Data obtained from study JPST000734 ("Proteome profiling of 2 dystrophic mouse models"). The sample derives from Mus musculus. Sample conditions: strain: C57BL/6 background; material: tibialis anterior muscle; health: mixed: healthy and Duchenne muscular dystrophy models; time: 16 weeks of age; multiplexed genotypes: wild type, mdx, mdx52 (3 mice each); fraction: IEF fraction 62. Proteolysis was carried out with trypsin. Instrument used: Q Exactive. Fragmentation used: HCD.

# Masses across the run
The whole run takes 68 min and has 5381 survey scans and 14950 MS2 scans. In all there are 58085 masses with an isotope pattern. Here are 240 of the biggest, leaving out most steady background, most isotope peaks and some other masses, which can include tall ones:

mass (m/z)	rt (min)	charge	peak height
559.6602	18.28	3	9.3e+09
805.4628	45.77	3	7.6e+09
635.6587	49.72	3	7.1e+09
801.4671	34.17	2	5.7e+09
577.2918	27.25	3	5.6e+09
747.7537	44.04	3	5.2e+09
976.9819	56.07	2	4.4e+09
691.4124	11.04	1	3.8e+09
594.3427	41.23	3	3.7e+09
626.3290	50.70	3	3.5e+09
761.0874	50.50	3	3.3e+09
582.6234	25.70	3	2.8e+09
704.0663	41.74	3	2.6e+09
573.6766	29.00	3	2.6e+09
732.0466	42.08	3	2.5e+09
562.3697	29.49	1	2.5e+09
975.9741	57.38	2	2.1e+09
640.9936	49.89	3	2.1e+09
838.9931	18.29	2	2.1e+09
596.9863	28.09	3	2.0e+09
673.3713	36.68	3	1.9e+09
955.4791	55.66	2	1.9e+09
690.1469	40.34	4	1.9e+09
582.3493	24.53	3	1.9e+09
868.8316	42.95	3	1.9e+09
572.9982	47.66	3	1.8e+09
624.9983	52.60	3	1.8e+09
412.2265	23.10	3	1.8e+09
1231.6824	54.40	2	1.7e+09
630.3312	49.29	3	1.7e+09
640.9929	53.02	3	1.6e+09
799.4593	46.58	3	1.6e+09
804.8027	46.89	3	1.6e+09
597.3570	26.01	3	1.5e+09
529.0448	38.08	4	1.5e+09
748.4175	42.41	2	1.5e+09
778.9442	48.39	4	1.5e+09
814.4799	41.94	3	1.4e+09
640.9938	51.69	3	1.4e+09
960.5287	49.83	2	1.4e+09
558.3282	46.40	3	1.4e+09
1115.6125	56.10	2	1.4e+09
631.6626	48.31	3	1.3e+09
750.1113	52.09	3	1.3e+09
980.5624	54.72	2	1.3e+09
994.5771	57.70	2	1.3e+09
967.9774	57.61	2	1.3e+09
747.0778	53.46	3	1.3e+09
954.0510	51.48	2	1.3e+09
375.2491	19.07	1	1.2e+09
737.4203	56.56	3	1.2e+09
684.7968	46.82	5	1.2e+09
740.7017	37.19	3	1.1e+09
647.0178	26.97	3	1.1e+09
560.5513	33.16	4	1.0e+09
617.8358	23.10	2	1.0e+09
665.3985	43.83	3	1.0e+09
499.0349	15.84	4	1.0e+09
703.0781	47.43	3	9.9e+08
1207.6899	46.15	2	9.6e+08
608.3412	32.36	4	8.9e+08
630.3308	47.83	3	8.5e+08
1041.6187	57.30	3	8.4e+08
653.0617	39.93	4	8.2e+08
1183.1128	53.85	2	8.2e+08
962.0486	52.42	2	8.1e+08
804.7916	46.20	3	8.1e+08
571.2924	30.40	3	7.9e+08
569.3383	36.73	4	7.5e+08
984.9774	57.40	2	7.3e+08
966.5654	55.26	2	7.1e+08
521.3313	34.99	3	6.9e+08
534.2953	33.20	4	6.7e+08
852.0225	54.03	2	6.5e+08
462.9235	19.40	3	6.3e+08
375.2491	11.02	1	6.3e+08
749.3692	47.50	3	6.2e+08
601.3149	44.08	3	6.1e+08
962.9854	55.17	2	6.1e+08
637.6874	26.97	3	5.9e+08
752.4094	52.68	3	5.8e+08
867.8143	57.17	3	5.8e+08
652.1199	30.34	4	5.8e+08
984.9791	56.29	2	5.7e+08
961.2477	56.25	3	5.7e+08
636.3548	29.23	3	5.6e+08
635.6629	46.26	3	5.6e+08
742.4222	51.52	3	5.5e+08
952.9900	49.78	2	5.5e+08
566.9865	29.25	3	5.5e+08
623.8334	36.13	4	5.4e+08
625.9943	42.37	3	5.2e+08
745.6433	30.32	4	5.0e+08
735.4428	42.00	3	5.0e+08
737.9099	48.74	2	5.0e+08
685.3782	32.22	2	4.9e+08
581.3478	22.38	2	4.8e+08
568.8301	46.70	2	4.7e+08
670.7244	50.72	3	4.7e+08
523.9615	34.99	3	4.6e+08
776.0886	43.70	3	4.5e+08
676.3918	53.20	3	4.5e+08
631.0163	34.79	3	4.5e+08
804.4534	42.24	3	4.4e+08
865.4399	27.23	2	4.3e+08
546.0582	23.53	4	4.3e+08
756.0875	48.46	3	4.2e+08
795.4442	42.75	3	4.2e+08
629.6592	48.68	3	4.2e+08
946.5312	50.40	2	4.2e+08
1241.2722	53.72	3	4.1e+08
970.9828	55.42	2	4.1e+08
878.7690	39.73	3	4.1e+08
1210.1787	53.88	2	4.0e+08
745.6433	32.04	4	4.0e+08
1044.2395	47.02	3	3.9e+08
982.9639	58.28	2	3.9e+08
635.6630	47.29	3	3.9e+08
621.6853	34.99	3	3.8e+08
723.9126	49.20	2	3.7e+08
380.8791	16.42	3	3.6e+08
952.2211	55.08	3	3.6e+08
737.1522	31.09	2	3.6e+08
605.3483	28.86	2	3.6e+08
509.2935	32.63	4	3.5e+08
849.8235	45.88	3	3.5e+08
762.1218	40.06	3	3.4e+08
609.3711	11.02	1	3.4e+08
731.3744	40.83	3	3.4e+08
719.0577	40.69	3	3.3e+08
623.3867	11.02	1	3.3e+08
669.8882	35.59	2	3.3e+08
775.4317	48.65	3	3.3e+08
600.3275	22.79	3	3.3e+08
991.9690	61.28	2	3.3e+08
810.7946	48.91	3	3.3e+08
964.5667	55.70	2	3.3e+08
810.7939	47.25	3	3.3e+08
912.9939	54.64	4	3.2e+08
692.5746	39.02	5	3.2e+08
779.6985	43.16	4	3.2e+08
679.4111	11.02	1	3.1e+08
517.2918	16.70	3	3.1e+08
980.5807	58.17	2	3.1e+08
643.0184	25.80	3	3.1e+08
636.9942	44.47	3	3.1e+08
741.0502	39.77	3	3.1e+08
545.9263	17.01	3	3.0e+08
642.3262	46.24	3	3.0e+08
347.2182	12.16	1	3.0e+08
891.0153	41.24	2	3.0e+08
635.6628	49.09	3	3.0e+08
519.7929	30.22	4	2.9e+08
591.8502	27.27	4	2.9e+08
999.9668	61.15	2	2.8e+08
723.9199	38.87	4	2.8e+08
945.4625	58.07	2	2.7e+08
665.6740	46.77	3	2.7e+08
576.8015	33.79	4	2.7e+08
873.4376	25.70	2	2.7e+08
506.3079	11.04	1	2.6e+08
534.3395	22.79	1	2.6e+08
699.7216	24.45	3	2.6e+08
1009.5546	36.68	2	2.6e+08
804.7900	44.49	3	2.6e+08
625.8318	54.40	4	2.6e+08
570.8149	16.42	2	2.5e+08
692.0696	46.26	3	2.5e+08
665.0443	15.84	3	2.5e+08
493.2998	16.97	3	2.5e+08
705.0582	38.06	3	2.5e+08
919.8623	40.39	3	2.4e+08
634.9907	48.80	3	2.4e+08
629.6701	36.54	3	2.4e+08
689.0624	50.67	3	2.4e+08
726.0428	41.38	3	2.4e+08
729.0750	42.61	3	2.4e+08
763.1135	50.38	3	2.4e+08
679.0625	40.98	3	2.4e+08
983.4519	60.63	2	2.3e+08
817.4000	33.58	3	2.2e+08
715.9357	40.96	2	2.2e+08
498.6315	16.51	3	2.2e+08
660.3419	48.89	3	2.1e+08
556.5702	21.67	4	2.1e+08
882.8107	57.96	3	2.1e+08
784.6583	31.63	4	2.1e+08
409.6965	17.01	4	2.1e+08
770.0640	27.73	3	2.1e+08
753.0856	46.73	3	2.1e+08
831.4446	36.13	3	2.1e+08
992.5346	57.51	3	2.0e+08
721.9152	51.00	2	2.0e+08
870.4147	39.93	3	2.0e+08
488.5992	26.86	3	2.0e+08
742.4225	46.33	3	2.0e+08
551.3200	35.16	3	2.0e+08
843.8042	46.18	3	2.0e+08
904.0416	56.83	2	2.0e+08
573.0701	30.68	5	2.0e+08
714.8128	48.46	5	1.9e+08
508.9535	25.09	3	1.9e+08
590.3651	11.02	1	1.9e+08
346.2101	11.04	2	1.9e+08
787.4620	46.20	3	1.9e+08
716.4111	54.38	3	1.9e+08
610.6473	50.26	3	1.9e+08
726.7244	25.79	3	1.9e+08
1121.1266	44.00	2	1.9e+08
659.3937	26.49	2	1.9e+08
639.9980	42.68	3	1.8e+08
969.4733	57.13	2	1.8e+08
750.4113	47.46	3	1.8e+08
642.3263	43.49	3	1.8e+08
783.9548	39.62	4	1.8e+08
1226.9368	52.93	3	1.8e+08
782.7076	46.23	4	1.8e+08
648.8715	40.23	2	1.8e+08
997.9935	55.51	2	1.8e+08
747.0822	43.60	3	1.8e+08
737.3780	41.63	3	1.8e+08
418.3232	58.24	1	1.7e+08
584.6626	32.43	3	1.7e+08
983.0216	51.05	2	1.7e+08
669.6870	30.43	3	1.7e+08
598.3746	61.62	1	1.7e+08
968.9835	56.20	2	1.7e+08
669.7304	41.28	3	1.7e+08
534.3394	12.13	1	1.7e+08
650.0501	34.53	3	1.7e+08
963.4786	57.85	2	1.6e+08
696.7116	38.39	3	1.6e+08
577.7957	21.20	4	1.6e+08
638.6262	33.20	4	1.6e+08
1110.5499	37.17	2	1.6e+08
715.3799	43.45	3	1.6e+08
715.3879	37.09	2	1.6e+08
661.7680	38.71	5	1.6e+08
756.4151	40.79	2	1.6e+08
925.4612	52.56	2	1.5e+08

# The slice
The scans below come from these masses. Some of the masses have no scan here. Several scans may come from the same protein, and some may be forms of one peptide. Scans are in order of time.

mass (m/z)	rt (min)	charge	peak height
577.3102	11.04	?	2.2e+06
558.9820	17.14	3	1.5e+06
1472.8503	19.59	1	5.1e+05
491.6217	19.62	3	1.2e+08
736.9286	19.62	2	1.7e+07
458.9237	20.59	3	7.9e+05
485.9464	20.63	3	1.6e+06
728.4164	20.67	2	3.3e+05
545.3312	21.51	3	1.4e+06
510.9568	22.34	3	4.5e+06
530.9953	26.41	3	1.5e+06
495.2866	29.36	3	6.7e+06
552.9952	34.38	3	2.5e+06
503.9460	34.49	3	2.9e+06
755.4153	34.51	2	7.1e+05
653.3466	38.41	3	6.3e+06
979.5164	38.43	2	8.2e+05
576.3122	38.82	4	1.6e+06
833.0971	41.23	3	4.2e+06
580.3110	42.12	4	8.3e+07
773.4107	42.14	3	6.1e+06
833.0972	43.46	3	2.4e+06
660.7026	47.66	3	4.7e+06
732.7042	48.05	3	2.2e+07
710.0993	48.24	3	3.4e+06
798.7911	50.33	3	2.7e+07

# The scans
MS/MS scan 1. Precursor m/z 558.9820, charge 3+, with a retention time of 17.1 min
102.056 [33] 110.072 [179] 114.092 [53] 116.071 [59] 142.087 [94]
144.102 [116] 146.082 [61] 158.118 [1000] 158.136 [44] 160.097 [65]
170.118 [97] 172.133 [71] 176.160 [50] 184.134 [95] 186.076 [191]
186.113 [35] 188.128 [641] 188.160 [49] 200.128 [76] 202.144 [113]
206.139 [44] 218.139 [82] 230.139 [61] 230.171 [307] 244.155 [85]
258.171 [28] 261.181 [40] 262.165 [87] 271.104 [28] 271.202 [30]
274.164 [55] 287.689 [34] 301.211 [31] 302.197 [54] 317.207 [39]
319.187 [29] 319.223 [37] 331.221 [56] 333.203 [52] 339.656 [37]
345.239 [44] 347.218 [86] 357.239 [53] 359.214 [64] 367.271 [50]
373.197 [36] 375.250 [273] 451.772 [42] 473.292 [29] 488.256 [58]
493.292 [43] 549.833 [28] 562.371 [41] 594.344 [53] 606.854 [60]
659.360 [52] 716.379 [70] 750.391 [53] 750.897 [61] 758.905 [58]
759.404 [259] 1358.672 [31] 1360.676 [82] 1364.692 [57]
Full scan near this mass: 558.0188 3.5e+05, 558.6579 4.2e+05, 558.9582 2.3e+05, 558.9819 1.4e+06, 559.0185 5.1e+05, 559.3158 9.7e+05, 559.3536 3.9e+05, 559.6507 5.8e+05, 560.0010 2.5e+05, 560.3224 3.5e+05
Fragment ions: y2 at 473.29 | y4 at 659.36 | y5 at 716.38 | y7 2+ at 594.34 | b1 at 359.21 | b2 at 488.26 | a1 at 331.22 | imm. E at 102.06 | tag ion at 230.17
Best match: [TMT6plex]-EENK[TMT6plex]GGED[Dehydrated]K[TMT6plex], probability 0.40
From: 14-3-3 protein epsilon (Ywhae, P62259), if the peptide is right

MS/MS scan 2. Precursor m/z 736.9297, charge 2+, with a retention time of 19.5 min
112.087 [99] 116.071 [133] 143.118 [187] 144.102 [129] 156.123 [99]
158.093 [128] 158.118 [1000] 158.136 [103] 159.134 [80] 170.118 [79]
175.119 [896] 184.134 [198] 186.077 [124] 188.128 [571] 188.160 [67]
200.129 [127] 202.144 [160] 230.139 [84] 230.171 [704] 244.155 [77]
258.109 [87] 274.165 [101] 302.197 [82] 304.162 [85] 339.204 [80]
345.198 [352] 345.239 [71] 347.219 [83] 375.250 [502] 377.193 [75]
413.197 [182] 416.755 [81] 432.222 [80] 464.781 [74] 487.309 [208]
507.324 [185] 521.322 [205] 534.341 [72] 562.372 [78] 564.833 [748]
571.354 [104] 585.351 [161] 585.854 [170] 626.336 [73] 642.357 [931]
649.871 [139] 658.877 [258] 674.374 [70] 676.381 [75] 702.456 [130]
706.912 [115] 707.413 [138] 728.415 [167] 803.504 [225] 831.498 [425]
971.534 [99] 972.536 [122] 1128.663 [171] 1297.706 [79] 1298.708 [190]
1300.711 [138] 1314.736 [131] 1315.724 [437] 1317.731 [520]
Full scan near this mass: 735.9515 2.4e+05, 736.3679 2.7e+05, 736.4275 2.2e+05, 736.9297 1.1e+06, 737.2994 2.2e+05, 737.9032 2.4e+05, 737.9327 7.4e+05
Fragment ions: y1 at 175.12 | y2 at 304.16 | y3 at 432.22 | y5 at 642.36 | y7 at 1128.66 | y7 2+ at 564.83 | b1 at 345.20 | b2 at 702.46 | b3 at 831.50 | b4 2+ at 464.78 | b5 2+ at 521.32 | b6 2+ at 585.35 | b7 2+ at 649.87 | y1-NH3 at 158.09 | a3 at 803.50 | p-NH3 2+ at 728.42 | int(PLQ) at 339.20 | imm. R-NH3 at 112.09 | tag ion at 230.17 | b6 2+ isotope at 585.85
Best match: [TMT6plex]-DK[TMT6plex]EPLQER, probability 0.99
From: Myopalladin (Mypn, Q5DTJ9)

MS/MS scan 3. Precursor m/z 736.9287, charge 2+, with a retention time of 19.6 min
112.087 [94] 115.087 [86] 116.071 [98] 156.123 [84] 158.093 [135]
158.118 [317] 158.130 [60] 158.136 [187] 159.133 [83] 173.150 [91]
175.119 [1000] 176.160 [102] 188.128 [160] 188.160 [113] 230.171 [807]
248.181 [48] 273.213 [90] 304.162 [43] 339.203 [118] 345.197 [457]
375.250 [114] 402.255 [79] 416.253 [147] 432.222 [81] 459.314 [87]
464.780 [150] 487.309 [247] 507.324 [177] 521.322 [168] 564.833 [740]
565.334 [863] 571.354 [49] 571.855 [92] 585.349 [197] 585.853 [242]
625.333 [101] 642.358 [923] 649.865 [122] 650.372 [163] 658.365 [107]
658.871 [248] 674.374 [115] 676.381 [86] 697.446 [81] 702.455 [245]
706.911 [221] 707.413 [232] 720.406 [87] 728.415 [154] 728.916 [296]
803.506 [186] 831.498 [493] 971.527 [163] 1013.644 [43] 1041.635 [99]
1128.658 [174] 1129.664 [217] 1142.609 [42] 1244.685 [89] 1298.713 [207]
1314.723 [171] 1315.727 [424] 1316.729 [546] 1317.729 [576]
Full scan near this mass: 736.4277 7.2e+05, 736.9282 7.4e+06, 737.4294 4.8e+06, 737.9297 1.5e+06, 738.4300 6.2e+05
Same precursor as scan 2 and at about the same time. Shared peaks include that scan's b5 2+, b6 2+, y1, y2, y3, y5, y7 and y7 2+.
Fragment ions: y1 at 175.12 | y2 at 304.16 | y3 at 432.22 | y5 at 642.36 | y7 at 1128.66 | y7 2+ at 564.83 | b1 at 345.20 | b2 at 702.46 | b3 at 831.50 | b4 2+ at 464.78 | b5 at 1041.64 | b5 2+ at 521.32 | b6 2+ at 585.35 | y1-NH3 at 158.09 | y5-NH3 at 625.33 | a3 at 803.51 | a5 at 1013.64 | p-NH3 2+ at 728.42 | int(PLQ) at 339.20 | int(K[TMT6plex]EPL) at 697.45 | imm. R-NH3 at 112.09 | tag ion at 230.17 | y7 2+ isotope at 565.33 | b6 2+ isotope at 585.85 | y7 isotope at 1129.66
Best match: [TMT6plex]-DK[TMT6plex]EPLQER, probability 0.99
From: Myopalladin (Mypn, Q5DTJ9)

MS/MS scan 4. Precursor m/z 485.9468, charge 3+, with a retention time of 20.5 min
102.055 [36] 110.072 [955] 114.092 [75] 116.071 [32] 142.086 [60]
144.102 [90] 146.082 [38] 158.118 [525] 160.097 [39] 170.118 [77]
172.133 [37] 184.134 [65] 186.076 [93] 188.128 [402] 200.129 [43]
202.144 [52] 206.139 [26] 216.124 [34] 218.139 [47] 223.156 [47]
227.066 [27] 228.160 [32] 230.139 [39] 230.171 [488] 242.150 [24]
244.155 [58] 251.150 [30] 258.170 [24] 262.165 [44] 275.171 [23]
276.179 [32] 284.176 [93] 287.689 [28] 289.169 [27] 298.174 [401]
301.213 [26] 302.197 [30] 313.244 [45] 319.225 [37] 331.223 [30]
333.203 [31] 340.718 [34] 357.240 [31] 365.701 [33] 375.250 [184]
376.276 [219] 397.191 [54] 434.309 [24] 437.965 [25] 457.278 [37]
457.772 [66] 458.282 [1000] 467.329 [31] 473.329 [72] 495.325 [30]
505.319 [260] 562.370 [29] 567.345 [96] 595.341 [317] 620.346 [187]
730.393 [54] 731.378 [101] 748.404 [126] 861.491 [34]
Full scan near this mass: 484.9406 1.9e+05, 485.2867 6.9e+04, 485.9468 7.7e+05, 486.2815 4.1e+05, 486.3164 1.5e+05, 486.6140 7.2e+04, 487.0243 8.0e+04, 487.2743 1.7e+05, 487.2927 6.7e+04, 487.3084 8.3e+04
Fragment ions: y1 at 376.28 | y2 at 505.32 | y3 at 620.35 | y4 at 748.40 | y5 at 861.49 | b1 at 458.28 | b2 at 595.34 | b2 2+ at 298.17 | y2-H2O 2+ at 244.16 | y4-H2O at 730.39 | y4-NH3 at 731.38 | y4-H2O 2+ at 365.70 | b2-H2O 2+ at 289.17 | a2 at 567.35 | int(HI-CO) at 223.16 | int(IQ) at 242.15 | int(HI) at 251.15 | imm. E at 102.06 | imm. H at 110.07 | tag ion at 230.17
Best match: [TMT6plex]-K[Succinyl]HIQDEK[TMT6plex], probability 0.90
From: Branched-chain alpha-ketoacid dehydrogenase kinase (Bckdk, O55028)

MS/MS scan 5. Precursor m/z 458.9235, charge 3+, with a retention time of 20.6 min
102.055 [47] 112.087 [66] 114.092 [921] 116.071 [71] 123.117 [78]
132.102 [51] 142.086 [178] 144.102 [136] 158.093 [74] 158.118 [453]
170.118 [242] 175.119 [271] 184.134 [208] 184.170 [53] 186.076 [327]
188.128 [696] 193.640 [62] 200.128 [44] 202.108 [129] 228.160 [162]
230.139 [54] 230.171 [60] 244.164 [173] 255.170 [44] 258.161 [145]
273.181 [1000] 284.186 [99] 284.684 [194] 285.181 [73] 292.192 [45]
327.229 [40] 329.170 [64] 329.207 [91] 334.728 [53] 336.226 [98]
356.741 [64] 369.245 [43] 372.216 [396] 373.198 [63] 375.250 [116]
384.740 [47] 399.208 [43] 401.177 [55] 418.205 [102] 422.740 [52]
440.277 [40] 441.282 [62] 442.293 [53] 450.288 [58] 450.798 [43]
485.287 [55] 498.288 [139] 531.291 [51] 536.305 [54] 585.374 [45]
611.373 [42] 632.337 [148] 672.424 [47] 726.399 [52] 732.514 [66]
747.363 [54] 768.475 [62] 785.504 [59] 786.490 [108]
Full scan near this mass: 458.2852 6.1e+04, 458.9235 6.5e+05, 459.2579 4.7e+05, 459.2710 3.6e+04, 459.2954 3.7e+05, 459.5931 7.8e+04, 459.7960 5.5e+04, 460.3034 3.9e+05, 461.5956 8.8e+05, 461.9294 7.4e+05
Fragment ions: y1 at 175.12 | y3 at 418.21 | y4 at 531.29 | y5 at 632.34 | y6 at 747.36 | b1 2+ at 193.64 | b2 2+ at 258.16 | b4 2+ at 372.22 | b5 2+ at 422.74 | b7 2+ at 536.31 | y1-NH3 at 158.09 | y3-NH3 at 401.18 | b2-NH3 at 498.29 | b3-NH3 at 611.37 | b4-NH3 at 726.40 | imm. E at 102.06 | imm. R-NH3 at 112.09 | tag ion at 230.17
Best match: [TMT6plex]-REIDTLNER, probability 0.99
From: WD repeat-containing protein 37 (Wdr37, Q8CBE3)

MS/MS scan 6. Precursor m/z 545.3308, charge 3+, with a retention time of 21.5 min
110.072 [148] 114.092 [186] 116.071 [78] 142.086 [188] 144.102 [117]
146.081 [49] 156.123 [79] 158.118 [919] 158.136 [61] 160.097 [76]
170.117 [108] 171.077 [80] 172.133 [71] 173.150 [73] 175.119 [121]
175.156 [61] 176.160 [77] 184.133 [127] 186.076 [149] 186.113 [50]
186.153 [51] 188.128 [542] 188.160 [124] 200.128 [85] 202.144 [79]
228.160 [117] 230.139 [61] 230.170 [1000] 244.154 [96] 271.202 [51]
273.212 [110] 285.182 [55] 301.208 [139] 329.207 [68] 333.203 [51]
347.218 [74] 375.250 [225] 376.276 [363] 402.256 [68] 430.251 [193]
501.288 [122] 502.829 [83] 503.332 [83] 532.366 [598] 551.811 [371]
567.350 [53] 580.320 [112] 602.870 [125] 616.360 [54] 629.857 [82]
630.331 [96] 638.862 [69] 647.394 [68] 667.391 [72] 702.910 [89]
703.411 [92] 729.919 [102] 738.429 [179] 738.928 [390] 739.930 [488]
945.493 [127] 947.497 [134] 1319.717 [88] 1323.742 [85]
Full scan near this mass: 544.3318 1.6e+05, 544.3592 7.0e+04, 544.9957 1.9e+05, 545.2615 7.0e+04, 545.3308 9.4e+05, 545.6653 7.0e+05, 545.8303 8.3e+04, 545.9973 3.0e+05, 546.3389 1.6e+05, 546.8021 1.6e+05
Fragment ions: y1 at 376.28 | y3 at 532.37 | y4 at 647.39 | y5 2+ at 502.83 | y6 2+ at 567.35 | y7 2+ at 602.87 | y8 2+ at 667.39 | b1 at 301.21 | b2 at 430.25 | b3 at 501.29 | b4 at 630.33 | b6 2+ at 551.81 | b7 2+ at 580.32 | b8 2+ at 629.86 | a1 at 273.21 | a2 at 402.26 | tag ion at 230.17 | y5 2+ isotope at 503.33
Best match: [TMT6plex]-AEAEK[TMT6plex]DGVK[TMT6plex], probability 0.99
From: Ubiquitin-conjugating enzyme E2 R2 (Ube2r2, Q6ZWZ2)

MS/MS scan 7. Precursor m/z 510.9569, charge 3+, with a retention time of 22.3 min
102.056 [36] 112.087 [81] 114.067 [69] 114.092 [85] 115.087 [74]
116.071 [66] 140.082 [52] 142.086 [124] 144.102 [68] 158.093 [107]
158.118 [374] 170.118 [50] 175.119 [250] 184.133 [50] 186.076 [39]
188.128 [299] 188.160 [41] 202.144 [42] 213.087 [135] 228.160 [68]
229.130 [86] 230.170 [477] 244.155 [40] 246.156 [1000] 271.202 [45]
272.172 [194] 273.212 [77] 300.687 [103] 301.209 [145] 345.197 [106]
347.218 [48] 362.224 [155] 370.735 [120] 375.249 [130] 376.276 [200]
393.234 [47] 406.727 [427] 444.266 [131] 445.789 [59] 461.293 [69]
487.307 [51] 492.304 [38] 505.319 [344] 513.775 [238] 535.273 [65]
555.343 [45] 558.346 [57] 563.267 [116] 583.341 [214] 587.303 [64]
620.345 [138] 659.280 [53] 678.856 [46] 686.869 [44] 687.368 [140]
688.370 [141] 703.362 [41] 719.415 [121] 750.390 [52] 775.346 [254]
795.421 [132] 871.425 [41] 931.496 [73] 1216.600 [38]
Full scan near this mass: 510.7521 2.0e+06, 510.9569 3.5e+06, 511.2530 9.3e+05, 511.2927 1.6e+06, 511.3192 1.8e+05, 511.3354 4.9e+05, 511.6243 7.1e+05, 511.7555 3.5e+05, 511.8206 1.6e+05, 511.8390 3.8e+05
Fragment ions: y1 at 376.28 | y2 at 505.32 | y3 at 620.35 | y4 at 719.42 | y6 at 931.50 | b1 at 301.21 | b2 at 444.27 | b3 2+ at 300.69 | b5 2+ at 406.73 | b7 2+ at 513.78 | y2-H2O at 487.31 | y2-H2O 2+ at 244.16 | b3-NH3 at 583.34 | b5-NH3 at 795.42 | a1 at 273.21 | imm. E at 102.06 | imm. R-NH3 at 112.09 | tag ion at 230.17
Best match: [TMT6plex]-AE[Methyl]RPDVDEK[TMT6plex], probability 0.90
From: Cytoplasmic dynein 1 heavy chain 1 (Dync1h1, Q9JHU4)

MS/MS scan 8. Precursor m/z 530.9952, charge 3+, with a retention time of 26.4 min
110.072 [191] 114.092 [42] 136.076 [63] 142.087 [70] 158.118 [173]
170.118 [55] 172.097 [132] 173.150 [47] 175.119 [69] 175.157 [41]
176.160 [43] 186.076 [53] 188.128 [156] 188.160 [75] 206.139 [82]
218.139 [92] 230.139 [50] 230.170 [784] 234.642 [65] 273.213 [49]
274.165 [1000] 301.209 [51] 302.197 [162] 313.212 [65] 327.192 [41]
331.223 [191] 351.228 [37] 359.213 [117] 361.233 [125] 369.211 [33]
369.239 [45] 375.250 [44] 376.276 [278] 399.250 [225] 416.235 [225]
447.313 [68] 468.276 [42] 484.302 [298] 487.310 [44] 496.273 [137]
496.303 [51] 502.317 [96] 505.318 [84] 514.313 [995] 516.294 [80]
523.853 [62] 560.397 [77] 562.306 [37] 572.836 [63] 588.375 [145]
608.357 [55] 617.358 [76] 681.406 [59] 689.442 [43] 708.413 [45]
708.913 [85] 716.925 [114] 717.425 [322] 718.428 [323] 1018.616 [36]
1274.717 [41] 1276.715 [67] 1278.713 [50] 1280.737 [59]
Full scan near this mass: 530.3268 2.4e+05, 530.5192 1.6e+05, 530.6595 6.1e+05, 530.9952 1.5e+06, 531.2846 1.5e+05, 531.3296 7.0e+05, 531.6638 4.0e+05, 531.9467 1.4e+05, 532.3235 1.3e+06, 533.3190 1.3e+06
Fragment ions: y1 at 376.28 | y2 at 447.31 | y3 at 560.40 | y4 at 689.44 | y5 2+ at 523.85 | y6 2+ at 588.38 | b1 at 301.21 | b2 at 416.24 | b5 2+ at 516.29 | b6 2+ at 572.84 | b7 2+ at 608.36 | a1 at 273.21 | tag ion at 230.17
Best match: [TMT6plex]-ADEK[TMT6plex]ELAK[TMT6plex], probability 0.90
From: Remodeling and spacing factor 1 (Rsf1, E9PWW9)

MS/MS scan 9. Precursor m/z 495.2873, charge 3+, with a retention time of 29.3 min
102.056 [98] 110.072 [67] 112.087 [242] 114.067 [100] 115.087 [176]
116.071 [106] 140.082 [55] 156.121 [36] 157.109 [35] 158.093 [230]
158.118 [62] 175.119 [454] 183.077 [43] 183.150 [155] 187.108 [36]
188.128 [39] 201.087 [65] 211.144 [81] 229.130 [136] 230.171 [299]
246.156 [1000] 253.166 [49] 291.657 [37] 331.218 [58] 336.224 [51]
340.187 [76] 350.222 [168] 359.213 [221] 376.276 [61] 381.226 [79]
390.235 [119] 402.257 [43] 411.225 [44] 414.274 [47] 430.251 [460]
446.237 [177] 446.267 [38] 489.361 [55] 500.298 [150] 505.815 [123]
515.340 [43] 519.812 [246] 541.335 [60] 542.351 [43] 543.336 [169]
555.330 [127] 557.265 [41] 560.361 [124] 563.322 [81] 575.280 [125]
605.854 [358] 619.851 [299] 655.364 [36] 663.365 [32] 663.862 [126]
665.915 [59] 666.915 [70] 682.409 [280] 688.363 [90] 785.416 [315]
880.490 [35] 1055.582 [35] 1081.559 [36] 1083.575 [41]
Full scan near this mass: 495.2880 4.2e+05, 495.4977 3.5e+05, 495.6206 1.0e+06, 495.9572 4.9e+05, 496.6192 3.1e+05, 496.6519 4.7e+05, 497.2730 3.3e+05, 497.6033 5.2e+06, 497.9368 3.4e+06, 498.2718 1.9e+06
Fragment ions: y1 at 175.12 | y2 at 246.16 | y4 at 446.24 | y5 at 575.28 | y6 at 688.36 | y7 at 785.42 | y10 2+ at 563.32 | b1 at 359.21 | b2 at 430.25 | b3 at 543.34 | b4 2+ at 350.22 | b7 2+ at 519.81 | b8 2+ at 555.33 | b9 2+ at 619.85 | b10 2+ at 655.36 | y1-H2O at 157.11 | y1-NH3 at 158.09 | y2-NH3 at 229.13 | y5-H2O at 557.27 | b4-NH3 at 682.41 | b5-NH3 2+ at 390.24 | a1 at 331.22 | a2 at 402.26 | a3 at 515.34 | int(EA-H2O) at 183.08 | int(PL-CO) at 183.15 | int(EA) at 201.09 | int(PL) at 211.14 | int(PLE) at 340.19 | int(PLEA) at 411.23 | imm. E at 102.06 | imm. R-NH3 at 112.09 | tag ion at 230.17
Best match: [TMT6plex]-EALRPLEAEAR, probability 0.99
From: Syncoilin (Sync, Q9EPM5)

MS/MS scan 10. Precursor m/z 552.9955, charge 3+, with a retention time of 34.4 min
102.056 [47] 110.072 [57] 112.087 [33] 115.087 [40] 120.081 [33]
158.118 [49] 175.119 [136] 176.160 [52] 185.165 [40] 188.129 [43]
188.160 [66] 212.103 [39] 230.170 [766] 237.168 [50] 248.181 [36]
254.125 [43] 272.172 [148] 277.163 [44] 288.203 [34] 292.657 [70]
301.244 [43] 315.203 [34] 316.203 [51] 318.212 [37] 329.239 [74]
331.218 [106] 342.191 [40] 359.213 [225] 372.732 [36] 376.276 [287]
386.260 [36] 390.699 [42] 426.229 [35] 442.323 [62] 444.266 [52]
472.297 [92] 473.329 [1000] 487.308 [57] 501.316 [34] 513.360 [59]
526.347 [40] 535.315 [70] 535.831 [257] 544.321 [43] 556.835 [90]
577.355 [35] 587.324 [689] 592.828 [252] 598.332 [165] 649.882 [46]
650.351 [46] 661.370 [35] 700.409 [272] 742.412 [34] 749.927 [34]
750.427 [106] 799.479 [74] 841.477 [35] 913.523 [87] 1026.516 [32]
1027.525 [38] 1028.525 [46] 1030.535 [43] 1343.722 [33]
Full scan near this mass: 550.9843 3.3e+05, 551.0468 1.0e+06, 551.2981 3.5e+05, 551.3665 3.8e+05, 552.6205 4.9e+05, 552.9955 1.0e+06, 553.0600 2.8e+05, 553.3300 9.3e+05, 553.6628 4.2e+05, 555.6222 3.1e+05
Fragment ions: y1 at 376.28 | y2 at 473.33 | y2 2+ at 237.17 | y4 2+ at 372.73 | y7 2+ at 535.83 | y9 2+ at 649.88 | b1 at 359.21 | b2 at 472.30 | b3 at 587.32 | b4 at 700.41 | b5 at 799.48 | b6 at 913.52 | b7 2+ at 535.32 | b8 2+ at 592.83 | y5-NH3 at 841.48 | a1 at 331.22 | imm. E at 102.06 | imm. R-NH3 at 112.09 | tag ion at 230.17
Best match: [TMT6plex]-EIDLVNRDPK[TMT6plex], probability 0.99
From: Caveolin-1 (Cav1, P49817) (or a close relative)

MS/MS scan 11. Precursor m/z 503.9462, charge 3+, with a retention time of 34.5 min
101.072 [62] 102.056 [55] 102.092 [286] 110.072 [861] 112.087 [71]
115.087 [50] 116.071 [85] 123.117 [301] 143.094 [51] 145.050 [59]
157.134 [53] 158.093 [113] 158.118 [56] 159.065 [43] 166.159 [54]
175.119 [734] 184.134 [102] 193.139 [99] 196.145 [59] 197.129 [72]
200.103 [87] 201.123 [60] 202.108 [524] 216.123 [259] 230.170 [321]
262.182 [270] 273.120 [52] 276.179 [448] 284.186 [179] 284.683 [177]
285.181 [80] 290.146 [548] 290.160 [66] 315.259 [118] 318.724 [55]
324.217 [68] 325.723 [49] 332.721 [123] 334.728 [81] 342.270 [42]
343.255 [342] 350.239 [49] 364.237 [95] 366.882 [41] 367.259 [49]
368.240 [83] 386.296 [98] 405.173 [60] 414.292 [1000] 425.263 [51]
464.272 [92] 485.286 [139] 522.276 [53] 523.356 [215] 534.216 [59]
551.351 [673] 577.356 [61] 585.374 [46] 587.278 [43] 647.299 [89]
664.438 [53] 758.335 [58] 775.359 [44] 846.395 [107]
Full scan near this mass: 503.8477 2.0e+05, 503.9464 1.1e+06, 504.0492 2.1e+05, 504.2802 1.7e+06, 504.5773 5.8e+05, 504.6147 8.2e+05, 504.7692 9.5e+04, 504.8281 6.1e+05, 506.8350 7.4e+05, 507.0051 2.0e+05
Fragment ions: y1 at 175.12 | y2 at 290.15 | y3 at 405.17 | y4 at 534.22 | y5 at 647.30 | y6 at 775.36 | y7 at 846.40 | b1 at 343.26 | b2 at 414.29 | b3 at 551.35 | b3 2+ at 276.18 | b4 at 664.44 | b4 2+ at 332.72 | b5 2+ at 368.24 | y1-NH3 at 158.09 | y2-NH3 at 273.12 | y6-NH3 at 758.34 | a1 at 315.26 | a2 at 386.30 | a3 at 523.36 | int(AQ) at 200.10 | imm. Q at 101.07 | imm. E at 102.06 | imm. H at 110.07 | imm. R-NH3 at 112.09 | tag ion at 230.17
Best match: [TMT6plex]-IAHLAQIEDDR, probability 0.99
From: Structural maintenance of chromosomes flexible hinge domain-containing protein 1 (Smchd1, Q6P5D8)

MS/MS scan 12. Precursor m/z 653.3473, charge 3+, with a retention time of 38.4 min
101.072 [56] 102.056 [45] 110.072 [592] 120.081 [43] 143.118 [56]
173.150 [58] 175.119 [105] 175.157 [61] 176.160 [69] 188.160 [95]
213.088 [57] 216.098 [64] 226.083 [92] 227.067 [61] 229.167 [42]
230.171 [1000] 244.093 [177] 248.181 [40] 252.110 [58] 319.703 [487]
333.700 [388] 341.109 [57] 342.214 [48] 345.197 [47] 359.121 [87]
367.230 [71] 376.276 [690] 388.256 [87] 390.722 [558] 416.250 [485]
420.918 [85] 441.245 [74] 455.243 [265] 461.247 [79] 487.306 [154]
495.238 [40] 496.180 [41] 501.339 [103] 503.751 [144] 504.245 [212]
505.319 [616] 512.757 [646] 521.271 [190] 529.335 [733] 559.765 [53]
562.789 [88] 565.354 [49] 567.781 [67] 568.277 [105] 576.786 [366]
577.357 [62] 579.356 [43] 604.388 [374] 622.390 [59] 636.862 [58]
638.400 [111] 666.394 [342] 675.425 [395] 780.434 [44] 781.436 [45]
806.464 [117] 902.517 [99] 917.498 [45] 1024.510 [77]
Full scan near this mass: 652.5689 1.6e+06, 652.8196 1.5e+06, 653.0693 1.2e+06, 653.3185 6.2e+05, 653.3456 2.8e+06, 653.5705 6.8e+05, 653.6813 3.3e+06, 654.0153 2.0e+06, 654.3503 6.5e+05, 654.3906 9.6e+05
Fragment ions: y1 at 376.28 | y2 at 505.32 | y3 at 604.39 | y4 at 675.43 | y5 at 806.46 | b1 at 416.25 | b2 at 529.34 | b3 at 666.39 | b3 2+ at 333.70 | b4 at 780.43 | b4 2+ at 390.72 | b5 2+ at 455.24 | b6 at 1024.51 | b6 2+ at 512.76 | b7 2+ at 576.79 | y2-H2O at 487.31 | y6-NH3 at 917.50 | b6-H2O 2+ at 503.75 | b6-NH3 2+ at 504.25 | b7-H2O 2+ at 567.78 | b7-NH3 2+ at 568.28 | a1 at 388.26 | a2 at 501.34 | a3 at 638.40 | int(NE-CO) at 216.10 | int(NE-H2O) at 226.08 | int(NE) at 244.09 | int(HN) at 252.11 | int(NED-H2O) at 341.11 | int(NED) at 359.12 | int(HNED) at 496.18 | imm. Q at 101.07 | imm. E at 102.06 | imm. H at 110.07 | tag ion at 230.17
Best match: [TMT6plex]-WLHNEDQMAVEK[TMT6plex], probability 0.99
From: Transaldolase (Taldo1, Q93092)

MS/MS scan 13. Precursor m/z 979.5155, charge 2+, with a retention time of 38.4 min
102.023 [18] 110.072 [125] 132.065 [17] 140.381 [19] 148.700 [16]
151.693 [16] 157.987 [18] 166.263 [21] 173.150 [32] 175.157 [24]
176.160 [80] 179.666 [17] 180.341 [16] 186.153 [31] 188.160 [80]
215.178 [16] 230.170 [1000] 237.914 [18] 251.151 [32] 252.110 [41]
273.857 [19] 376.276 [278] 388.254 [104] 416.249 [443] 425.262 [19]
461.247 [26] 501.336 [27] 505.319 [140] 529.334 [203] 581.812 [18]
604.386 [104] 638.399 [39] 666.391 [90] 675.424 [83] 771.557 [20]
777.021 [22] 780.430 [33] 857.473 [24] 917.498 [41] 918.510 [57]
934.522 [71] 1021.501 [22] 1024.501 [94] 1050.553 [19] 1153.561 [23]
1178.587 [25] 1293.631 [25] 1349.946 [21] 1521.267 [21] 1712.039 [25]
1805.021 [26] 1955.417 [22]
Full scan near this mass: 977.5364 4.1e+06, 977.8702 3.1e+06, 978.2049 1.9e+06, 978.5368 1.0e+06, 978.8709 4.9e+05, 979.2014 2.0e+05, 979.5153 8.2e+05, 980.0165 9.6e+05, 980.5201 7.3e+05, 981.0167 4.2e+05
Same neutral mass as scan 12, at another charge and at about the same time. Shared peaks include scan 12's b2, b3, b4, b6, y1, y2, y3 and y4.
Fragment ions: y1 at 376.28 | y2 at 505.32 | y3 at 604.39 | y4 at 675.42 | y6 at 934.52 | y8 at 1178.59 | b1 at 416.25 | b2 at 529.33 | b3 at 666.39 | b4 at 780.43 | b6 at 1024.50 | y6-NH3 at 917.50 | a1 at 388.25 | a2 at 501.34 | a3 at 638.40 | int(LH) at 251.15 | int(HN) at 252.11 | imm. H at 110.07 | tag ion at 230.17
Best match: [TMT6plex]-WLHNEDQMAVEK[TMT6plex], probability 0.99
From: Transaldolase (Taldo1, Q93092)

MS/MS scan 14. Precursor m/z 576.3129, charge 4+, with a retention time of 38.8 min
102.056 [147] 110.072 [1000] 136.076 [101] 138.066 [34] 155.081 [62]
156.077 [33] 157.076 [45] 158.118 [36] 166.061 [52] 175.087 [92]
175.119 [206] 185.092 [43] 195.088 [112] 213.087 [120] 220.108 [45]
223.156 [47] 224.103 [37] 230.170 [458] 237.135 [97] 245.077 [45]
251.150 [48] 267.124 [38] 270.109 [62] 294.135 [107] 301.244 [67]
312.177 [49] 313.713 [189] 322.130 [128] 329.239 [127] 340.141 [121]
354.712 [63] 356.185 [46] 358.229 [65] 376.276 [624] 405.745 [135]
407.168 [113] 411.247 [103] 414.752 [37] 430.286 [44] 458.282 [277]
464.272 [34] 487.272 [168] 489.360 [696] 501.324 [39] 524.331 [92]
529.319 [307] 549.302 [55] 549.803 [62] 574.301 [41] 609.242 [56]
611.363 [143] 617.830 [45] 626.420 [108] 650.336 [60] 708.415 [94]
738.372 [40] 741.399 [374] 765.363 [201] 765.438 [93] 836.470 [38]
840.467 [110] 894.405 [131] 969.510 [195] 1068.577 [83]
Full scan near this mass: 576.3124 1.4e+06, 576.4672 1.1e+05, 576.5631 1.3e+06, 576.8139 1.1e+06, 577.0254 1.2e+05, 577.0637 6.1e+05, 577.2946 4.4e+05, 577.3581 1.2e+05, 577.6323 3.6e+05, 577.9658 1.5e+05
Fragment ions: y1 at 376.28 | y2 at 489.36 | y3 at 626.42 | y3 2+ at 313.71 | y4 2+ at 414.75 | y7 2+ at 549.30 | y8 2+ at 617.83 | b1 at 329.24 | b2 at 458.28 | b3 at 529.32 | b5 at 741.40 | b6 at 840.47 | b7 at 969.51 | b8 at 1068.58 | a1 at 301.24 | a2 at 430.29 | a3 at 501.32 | int(GP) at 155.08 | int(PD-CO) at 185.09 | int(HG) at 195.09 | int(PD) at 213.09 | int(HL-CO) at 223.16 | int(VH) at 237.14 | int(HL) at 251.15 | int(GPD) at 270.11 | int(W[Oxidation]H) at 340.14 | int(HGPD) at 407.17 | imm. E at 102.06 | imm. H at 110.07 | tag ion at 230.17 | y7 2+ isotope at 549.80
Best match: [TMT6plex]-VEAPDVEVHGPDW[Oxidation]HLK[TMT6plex], probability 0.65; [TMT6plex]-VEAPDVEVHGP[Oxidation]DWHLK[TMT6plex], probability 0.10
The site of the modification is ambiguous.
From: AHNAK nucleoprotein (Ahnak, E9Q616), if the peptide is right

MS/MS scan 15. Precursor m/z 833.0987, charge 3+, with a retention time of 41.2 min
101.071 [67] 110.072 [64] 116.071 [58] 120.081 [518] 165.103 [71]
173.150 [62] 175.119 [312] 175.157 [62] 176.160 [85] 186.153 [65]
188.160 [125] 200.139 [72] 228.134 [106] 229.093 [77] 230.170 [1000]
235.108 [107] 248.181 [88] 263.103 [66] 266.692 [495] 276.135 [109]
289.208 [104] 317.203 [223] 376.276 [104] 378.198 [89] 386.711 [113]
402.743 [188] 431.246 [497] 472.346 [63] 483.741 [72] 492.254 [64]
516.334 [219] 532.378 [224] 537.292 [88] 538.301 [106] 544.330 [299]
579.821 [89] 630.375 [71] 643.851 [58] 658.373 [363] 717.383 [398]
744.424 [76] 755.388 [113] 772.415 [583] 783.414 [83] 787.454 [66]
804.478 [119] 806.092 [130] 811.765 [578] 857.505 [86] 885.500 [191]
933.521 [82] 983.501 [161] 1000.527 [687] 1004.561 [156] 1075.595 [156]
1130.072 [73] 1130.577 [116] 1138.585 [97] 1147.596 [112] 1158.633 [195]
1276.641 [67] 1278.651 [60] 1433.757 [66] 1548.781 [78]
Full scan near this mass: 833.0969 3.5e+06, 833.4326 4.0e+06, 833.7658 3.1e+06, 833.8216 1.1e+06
Fragment ions: y1 at 175.12 | y2 at 532.38 | y2 2+ at 266.69 | y4 at 804.48 | y4 2+ at 402.74 | y5 at 933.52 | y6 at 1004.56 | y7 at 1075.60 | y7 2+ at 538.30 | b1 at 317.20 | b2 at 431.25 | b3 at 544.33 | b4 at 658.37 | b5 at 772.42 | b6 at 885.50 | b7 at 1000.53 | b8 at 1147.60 | y4-NH3 at 787.45 | y8-CH4SO at 1158.63 | y10-CH4SO at 1433.76 | y11-CH4SO at 1548.78 | b5-NH3 at 755.39 | b7-NH3 at 983.50 | b8-NH3 at 1130.58 | a1 at 289.21 | a3 at 516.33 | a4 at 630.38 | a5 at 744.42 | a6 at 857.51 | p-CH4SO 3+ at 811.77 | int(NL-CO) at 200.14 | int(NL) at 228.13 | int(NN) at 229.09 | int(DF-CO) at 235.11 | int(DF) at 263.10 | int(FQ) at 276.14 | imm. Q at 101.07 | imm. F at 120.08 | tag ion at 230.17
Best match: [TMT6plex]-SNLNNIDFQM[Oxidation]AAEE[Methyl]EK[TMT6plex]R, probability 0.45; [TMT6plex]-SNLNNIDFQM[Oxidation]AAEEE[Methyl]K[TMT6plex]R, probability 0.45
The site of the modification is ambiguous.
From: Adenylosuccinate lyase (Adsl, P54822)

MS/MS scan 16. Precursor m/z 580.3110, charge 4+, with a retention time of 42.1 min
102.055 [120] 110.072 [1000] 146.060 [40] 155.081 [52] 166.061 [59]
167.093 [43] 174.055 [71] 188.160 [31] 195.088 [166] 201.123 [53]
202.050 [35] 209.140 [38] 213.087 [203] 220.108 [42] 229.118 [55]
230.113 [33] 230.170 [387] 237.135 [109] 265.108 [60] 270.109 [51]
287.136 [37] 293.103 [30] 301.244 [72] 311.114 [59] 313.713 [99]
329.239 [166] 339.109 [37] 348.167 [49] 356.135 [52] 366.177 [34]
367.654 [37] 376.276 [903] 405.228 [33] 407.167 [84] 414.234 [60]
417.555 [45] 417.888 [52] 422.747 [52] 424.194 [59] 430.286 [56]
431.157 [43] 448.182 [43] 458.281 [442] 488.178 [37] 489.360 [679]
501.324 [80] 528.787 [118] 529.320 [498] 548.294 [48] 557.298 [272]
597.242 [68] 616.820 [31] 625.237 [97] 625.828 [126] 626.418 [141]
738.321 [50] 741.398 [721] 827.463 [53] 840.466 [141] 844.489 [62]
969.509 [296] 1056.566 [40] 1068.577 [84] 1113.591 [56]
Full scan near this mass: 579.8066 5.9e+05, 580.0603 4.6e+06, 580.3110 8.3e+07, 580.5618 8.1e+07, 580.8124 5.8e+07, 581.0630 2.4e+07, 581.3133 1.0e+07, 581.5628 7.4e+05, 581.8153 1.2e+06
Fragment ions: y1 at 376.28 | y2 at 489.36 | y3 at 626.42 | y3 2+ at 313.71 | y4 at 844.49 | y4 2+ at 422.75 | y6 at 1056.57 | y6 2+ at 528.79 | y7 at 1113.59 | y7 2+ at 557.30 | y8 2+ at 625.83 | y8 3+ at 417.56 | b1 at 329.24 | b2 at 458.28 | b3 at 529.32 | b5 at 741.40 | b6 at 840.47 | b7 at 969.51 | b8 at 1068.58 | y4-NH3 at 827.46 | y4-NH3 2+ at 414.23 | y7-H2O 2+ at 548.29 | y8-H2O 2+ at 616.82 | a1 at 301.24 | a2 at 430.29 | a3 at 501.32 | int(GP) at 155.08 | int(HG-CO) at 167.09 | int(HG) at 195.09 | int(VE-CO) at 201.12 | int(VH-CO) at 209.14 | int(PD) at 213.09 | int(VE) at 229.12 | int(VH) at 237.14 | int(GPD) at 270.11 | int(EVH-H2O) at 348.17 | int(W[Dioxidation]H) at 356.14 | int(EVH) at 366.18 | int(HGPD) at 407.17 | int(PDW[Dioxidation]) at 431.16 | int(GPDW[Dioxidation]) at 488.18 | imm. E at 102.06 | imm. H at 110.07 | tag ion at 230.17 | y8 3+ isotope at 417.89
Best match: [TMT6plex]-VEAPDVEVHGPDW[Dioxidation]HLK[TMT6plex], probability 0.90
From: AHNAK nucleoprotein (Ahnak, E9Q616)

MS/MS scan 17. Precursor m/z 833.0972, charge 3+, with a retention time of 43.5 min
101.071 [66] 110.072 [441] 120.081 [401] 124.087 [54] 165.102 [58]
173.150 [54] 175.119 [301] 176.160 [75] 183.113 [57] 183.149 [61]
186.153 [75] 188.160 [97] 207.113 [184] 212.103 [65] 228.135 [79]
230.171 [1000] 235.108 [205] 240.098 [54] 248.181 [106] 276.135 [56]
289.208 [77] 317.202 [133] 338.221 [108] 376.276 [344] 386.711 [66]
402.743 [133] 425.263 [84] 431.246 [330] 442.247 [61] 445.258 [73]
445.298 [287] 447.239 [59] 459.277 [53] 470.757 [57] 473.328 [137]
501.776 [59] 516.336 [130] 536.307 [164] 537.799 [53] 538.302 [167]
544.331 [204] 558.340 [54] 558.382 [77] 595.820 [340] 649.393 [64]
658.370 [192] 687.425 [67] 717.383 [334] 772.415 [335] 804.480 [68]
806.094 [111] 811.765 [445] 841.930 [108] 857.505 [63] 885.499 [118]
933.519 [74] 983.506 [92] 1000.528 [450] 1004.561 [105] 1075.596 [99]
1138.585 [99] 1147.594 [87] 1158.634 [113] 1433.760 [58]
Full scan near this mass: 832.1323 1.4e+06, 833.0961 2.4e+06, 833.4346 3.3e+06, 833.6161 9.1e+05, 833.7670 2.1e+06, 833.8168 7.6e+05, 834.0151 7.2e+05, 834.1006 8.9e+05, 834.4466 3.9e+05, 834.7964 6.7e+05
Fragment ions: y1 at 175.12 | y3 2+ at 338.22 | y4 at 804.48 | y4 2+ at 402.74 | y5 at 933.52 | y6 at 1004.56 | y7 at 1075.60 | y7 2+ at 538.30 | b1 at 317.20 | b2 at 431.25 | b3 at 544.33 | b4 at 658.37 | b5 at 772.42 | b6 at 885.50 | b7 at 1000.53 | b8 at 1147.59 | y8-CH4SO at 1158.63 | y10-CH4SO at 1433.76 | b7-NH3 at 983.51 | a1 at 289.21 | a3 at 516.34 | a6 at 857.51 | p-CH4SO 3+ at 811.77 | imm. Q at 101.07 | imm. F at 120.08 | tag ion at 230.17
Best match: [TMT6plex]-SNLNNIDFQM[Oxidation]AAEEE[Methyl]K[TMT6plex]R, probability 0.70; [TMT6plex]-SNLNNIDFQM[Oxidation]AAEE[Methyl]EK[TMT6plex]R, probability 0.20
The site of the modification is ambiguous.
From: Adenylosuccinate lyase (Adsl, P54822)

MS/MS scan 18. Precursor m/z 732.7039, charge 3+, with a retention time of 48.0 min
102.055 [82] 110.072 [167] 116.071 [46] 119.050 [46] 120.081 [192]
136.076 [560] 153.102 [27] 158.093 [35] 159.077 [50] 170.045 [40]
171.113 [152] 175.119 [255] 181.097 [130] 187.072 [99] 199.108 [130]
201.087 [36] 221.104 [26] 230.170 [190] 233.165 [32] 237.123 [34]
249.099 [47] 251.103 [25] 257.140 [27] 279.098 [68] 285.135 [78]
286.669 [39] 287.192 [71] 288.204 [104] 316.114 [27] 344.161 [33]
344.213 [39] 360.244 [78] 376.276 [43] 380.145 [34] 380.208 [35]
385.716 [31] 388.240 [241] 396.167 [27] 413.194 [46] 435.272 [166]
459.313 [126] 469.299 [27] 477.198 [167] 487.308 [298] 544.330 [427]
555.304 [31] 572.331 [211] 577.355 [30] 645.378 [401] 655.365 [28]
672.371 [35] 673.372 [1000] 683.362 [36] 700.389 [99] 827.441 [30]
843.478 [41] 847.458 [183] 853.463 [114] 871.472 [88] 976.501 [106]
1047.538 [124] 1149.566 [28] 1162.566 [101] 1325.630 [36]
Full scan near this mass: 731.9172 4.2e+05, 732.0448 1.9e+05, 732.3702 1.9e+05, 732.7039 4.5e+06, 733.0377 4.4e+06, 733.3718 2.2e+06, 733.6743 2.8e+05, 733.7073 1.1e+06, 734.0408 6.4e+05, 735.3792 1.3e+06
Fragment ions: y1 at 175.12 | y2 at 288.20 | y3 at 435.27 | y4 at 572.33 | y4 2+ at 286.67 | y5 at 700.39 | y6 at 847.46 | y7 at 976.50 | y8 at 1047.54 | y9 at 1162.57 | y10 at 1325.63 | b1 at 287.19 | b2 at 388.24 | b3 at 487.31 | b4 at 544.33 | b5 at 673.37 | b7 at 871.47 | b9 at 1149.57 | y1-NH3 at 158.09 | y4-NH3 at 555.30 | y5-NH3 at 683.36 | b3-H2O at 469.30 | b5-H2O at 655.37 | b7-H2O at 853.46 | a2 at 360.24 | a3 at 459.31 | a5 at 645.38 | a7 at 843.48 | int(GE-CO) at 159.08 | int(PT-CO) at 171.11 | int(PT-H2O) at 181.10 | int(GE) at 187.07 | int(PT) at 199.11 | int(AE) at 201.09 | int(YD-CO) at 251.10 | int(HF-CO) at 257.14 | int(YD) at 279.10 | int(HF) at 285.14 | int(DAE) at 316.11 | int(TYD) at 380.15 | int(FQH) at 413.19 | int(PTYD) at 477.20 | imm. E at 102.06 | imm. H at 110.07 | imm. F at 120.08 | imm. Y at 136.08 | tag ion at 230.17
Best match: [TMT6plex]-GTVGEPTYDAEFQHFLR, probability 0.99
From: Cytoplasmic dynein 1 heavy chain 1 (Dync1h1, Q9JHU4)

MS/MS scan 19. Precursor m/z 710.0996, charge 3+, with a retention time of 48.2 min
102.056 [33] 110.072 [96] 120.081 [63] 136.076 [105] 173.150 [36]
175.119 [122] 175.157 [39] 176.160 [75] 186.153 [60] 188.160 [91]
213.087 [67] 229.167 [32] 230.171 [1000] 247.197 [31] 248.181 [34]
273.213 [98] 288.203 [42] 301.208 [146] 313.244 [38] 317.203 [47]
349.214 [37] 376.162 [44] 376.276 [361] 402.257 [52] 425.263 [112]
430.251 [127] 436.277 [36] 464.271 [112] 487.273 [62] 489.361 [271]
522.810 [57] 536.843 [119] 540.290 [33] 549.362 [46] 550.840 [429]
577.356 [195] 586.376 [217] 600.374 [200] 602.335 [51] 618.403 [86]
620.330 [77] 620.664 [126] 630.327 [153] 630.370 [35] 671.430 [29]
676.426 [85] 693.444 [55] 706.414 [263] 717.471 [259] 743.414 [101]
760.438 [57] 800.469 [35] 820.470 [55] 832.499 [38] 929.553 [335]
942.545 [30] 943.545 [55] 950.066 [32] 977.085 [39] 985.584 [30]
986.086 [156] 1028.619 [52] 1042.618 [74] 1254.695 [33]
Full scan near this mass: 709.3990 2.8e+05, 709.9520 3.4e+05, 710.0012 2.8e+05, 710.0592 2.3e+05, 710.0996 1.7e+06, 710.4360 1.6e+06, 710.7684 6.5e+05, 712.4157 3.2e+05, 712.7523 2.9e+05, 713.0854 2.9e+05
Fragment ions: y1 at 376.28 | y2 at 489.36 | y3 at 618.40 | y4 at 717.47 | y5 at 832.50 | y6 at 929.55 | y7 at 1028.62 | y8 2+ at 693.44 | b1 at 301.21 | b2 at 430.25 | b3 at 487.27 | b4 at 630.33 | b5 at 743.41 | b6 2+ at 550.84 | b7 2+ at 600.37 | b9 2+ at 706.41 | b11 2+ at 820.47 | a1 at 273.21 | a2 at 402.26 | a4 at 602.34 | int(PD) at 213.09 | int(GE[Methyl]IK[TMT6plex]) at 671.43 | imm. E at 102.06 | tag ion at 230.17
Best match: [TMT6plex]-AEGE[Methyl]IK[TMT6plex]VPDVELK[TMT6plex], probability 0.90
From: AHNAK nucleoprotein (Ahnak, E9Q616)

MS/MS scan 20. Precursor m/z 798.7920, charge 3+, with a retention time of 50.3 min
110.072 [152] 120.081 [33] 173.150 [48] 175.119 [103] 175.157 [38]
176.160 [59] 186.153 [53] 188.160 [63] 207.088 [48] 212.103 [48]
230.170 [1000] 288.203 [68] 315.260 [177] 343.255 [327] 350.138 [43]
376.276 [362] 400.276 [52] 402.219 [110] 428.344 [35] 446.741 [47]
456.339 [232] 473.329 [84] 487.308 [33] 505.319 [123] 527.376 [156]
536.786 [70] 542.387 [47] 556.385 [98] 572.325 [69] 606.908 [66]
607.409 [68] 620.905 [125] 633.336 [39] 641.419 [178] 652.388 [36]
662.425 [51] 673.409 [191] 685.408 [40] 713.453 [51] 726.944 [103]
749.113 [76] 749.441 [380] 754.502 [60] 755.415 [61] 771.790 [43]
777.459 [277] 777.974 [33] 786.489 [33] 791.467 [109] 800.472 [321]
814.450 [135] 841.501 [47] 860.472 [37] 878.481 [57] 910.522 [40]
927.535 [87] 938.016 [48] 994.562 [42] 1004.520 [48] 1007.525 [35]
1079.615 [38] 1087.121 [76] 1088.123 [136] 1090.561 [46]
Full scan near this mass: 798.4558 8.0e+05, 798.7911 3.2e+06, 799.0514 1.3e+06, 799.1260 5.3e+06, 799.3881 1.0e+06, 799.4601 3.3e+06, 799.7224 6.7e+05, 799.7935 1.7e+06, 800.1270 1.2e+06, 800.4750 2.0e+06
Fragment ions: y1 at 376.28 | y2 at 505.32 | y3 at 652.39 | y4 at 749.44 | y5 at 878.48 | y6 at 1007.53 | b1 at 343.26 | b2 at 456.34 | b3 at 527.38 | b4 at 641.42 | b5 at 754.50 | b6 2+ at 556.39 | b7 2+ at 620.91 | y2-H2O at 487.31 | y5-H2O at 860.47 | y7-CH4SO at 1090.56 | a1 at 315.26 | a2 at 428.34 | p-CH4SO 3+ at 777.46 | imm. F at 120.08 | tag ion at 230.17
Best match: [TMT6plex]-LLANLK[TMT6plex]EM[Oxidation]EEPFEK[TMT6plex], probability 0.99
From: Adenylosuccinate lyase (Adsl, P54822)

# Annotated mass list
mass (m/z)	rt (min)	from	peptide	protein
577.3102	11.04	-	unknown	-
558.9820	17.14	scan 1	[TMT6plex]-EENK[TMT6plex]GGED[Dehydrated]K[TMT6plex] (only a guess)	Ywhae, if the peptide is right
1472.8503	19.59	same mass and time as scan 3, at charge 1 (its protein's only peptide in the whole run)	[TMT6plex]-DK[TMT6plex]EPLQER	Mypn (rests on one peptide)
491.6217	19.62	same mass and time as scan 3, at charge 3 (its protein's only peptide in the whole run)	[TMT6plex]-DK[TMT6plex]EPLQER	Mypn (rests on one peptide)
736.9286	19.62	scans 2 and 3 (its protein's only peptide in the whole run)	[TMT6plex]-DK[TMT6plex]EPLQER	Mypn (rests on one peptide)
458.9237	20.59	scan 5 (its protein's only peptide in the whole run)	[TMT6plex]-REIDTLNER	Wdr37 (rests on one peptide)
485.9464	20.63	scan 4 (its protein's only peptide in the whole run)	[TMT6plex]-K[Succinyl]HIQDEK[TMT6plex]	Bckdk (rests on one peptide)
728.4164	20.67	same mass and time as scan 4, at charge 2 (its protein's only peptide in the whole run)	[TMT6plex]-K[Succinyl]HIQDEK[TMT6plex]	Bckdk (rests on one peptide)
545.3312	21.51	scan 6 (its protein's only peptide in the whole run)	[TMT6plex]-AEAEK[TMT6plex]DGVK[TMT6plex]	Ube2r2 (rests on one peptide)
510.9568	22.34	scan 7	[TMT6plex]-AE[Methyl]RPDVDEK[TMT6plex]	Dync1h1
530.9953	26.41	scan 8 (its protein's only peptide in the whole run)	[TMT6plex]-ADEK[TMT6plex]ELAK[TMT6plex]	Rsf1 (rests on one peptide)
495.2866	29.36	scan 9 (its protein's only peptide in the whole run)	[TMT6plex]-EALRPLEAEAR	Sync (rests on one peptide)
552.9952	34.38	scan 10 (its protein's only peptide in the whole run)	[TMT6plex]-EIDLVNRDPK[TMT6plex]	Cav1 (or a close relative) (rests on one peptide)
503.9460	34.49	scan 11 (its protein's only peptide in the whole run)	[TMT6plex]-IAHLAQIEDDR	Smchd1 (rests on one peptide)
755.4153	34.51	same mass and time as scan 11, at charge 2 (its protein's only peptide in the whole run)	[TMT6plex]-IAHLAQIEDDR	Smchd1 (rests on one peptide)
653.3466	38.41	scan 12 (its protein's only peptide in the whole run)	[TMT6plex]-WLHNEDQMAVEK[TMT6plex]	Taldo1 (rests on one peptide)
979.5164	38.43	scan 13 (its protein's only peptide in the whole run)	[TMT6plex]-WLHNEDQMAVEK[TMT6plex]	Taldo1 (rests on one peptide)
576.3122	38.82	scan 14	[TMT6plex]-VEAPDVEVHGPDW[Oxidation]HLK[TMT6plex] (uncertain)	Ahnak, if the peptide is right
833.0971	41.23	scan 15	[TMT6plex]-SNLNNIDFQM[Oxidation]AAEE[Methyl]EK[TMT6plex]R (site uncertain)	Adsl
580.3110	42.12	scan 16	[TMT6plex]-VEAPDVEVHGPDW[Dioxidation]HLK[TMT6plex]	Ahnak
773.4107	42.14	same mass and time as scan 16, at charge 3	[TMT6plex]-VEAPDVEVHGPDW[Dioxidation]HLK[TMT6plex]	Ahnak
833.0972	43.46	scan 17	[TMT6plex]-SNLNNIDFQM[Oxidation]AAEEE[Methyl]K[TMT6plex]R (site uncertain)	Adsl
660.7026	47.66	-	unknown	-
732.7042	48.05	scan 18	[TMT6plex]-GTVGEPTYDAEFQHFLR	Dync1h1
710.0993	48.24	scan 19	[TMT6plex]-AEGE[Methyl]IK[TMT6plex]VPDVELK[TMT6plex]	Ahnak
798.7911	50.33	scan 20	[TMT6plex]-LLANLK[TMT6plex]EM[Oxidation]EEPFEK[TMT6plex]	Adsl

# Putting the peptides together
- Scans 7 and 18: 2 peptides of Cytoplasmic dynein 1 heavy chain 1 (Dync1h1, Q9JHU4). These scans cover residues 3717-3725 and 3892-3908 of its 4644 residues.
- Scans 15, 17 and 20: 2 peptides of Adenylosuccinate lyase (Adsl, P54822). These scans cover residues 67-83 and 271-284 of its 484 residues.
- Scans 16 and 19: 2 peptides of AHNAK nucleoprotein (Ahnak, E9Q616). These scans cover residues 842-854 and 1613-1628 of its 5656 residues. Scan 14 may belong here too.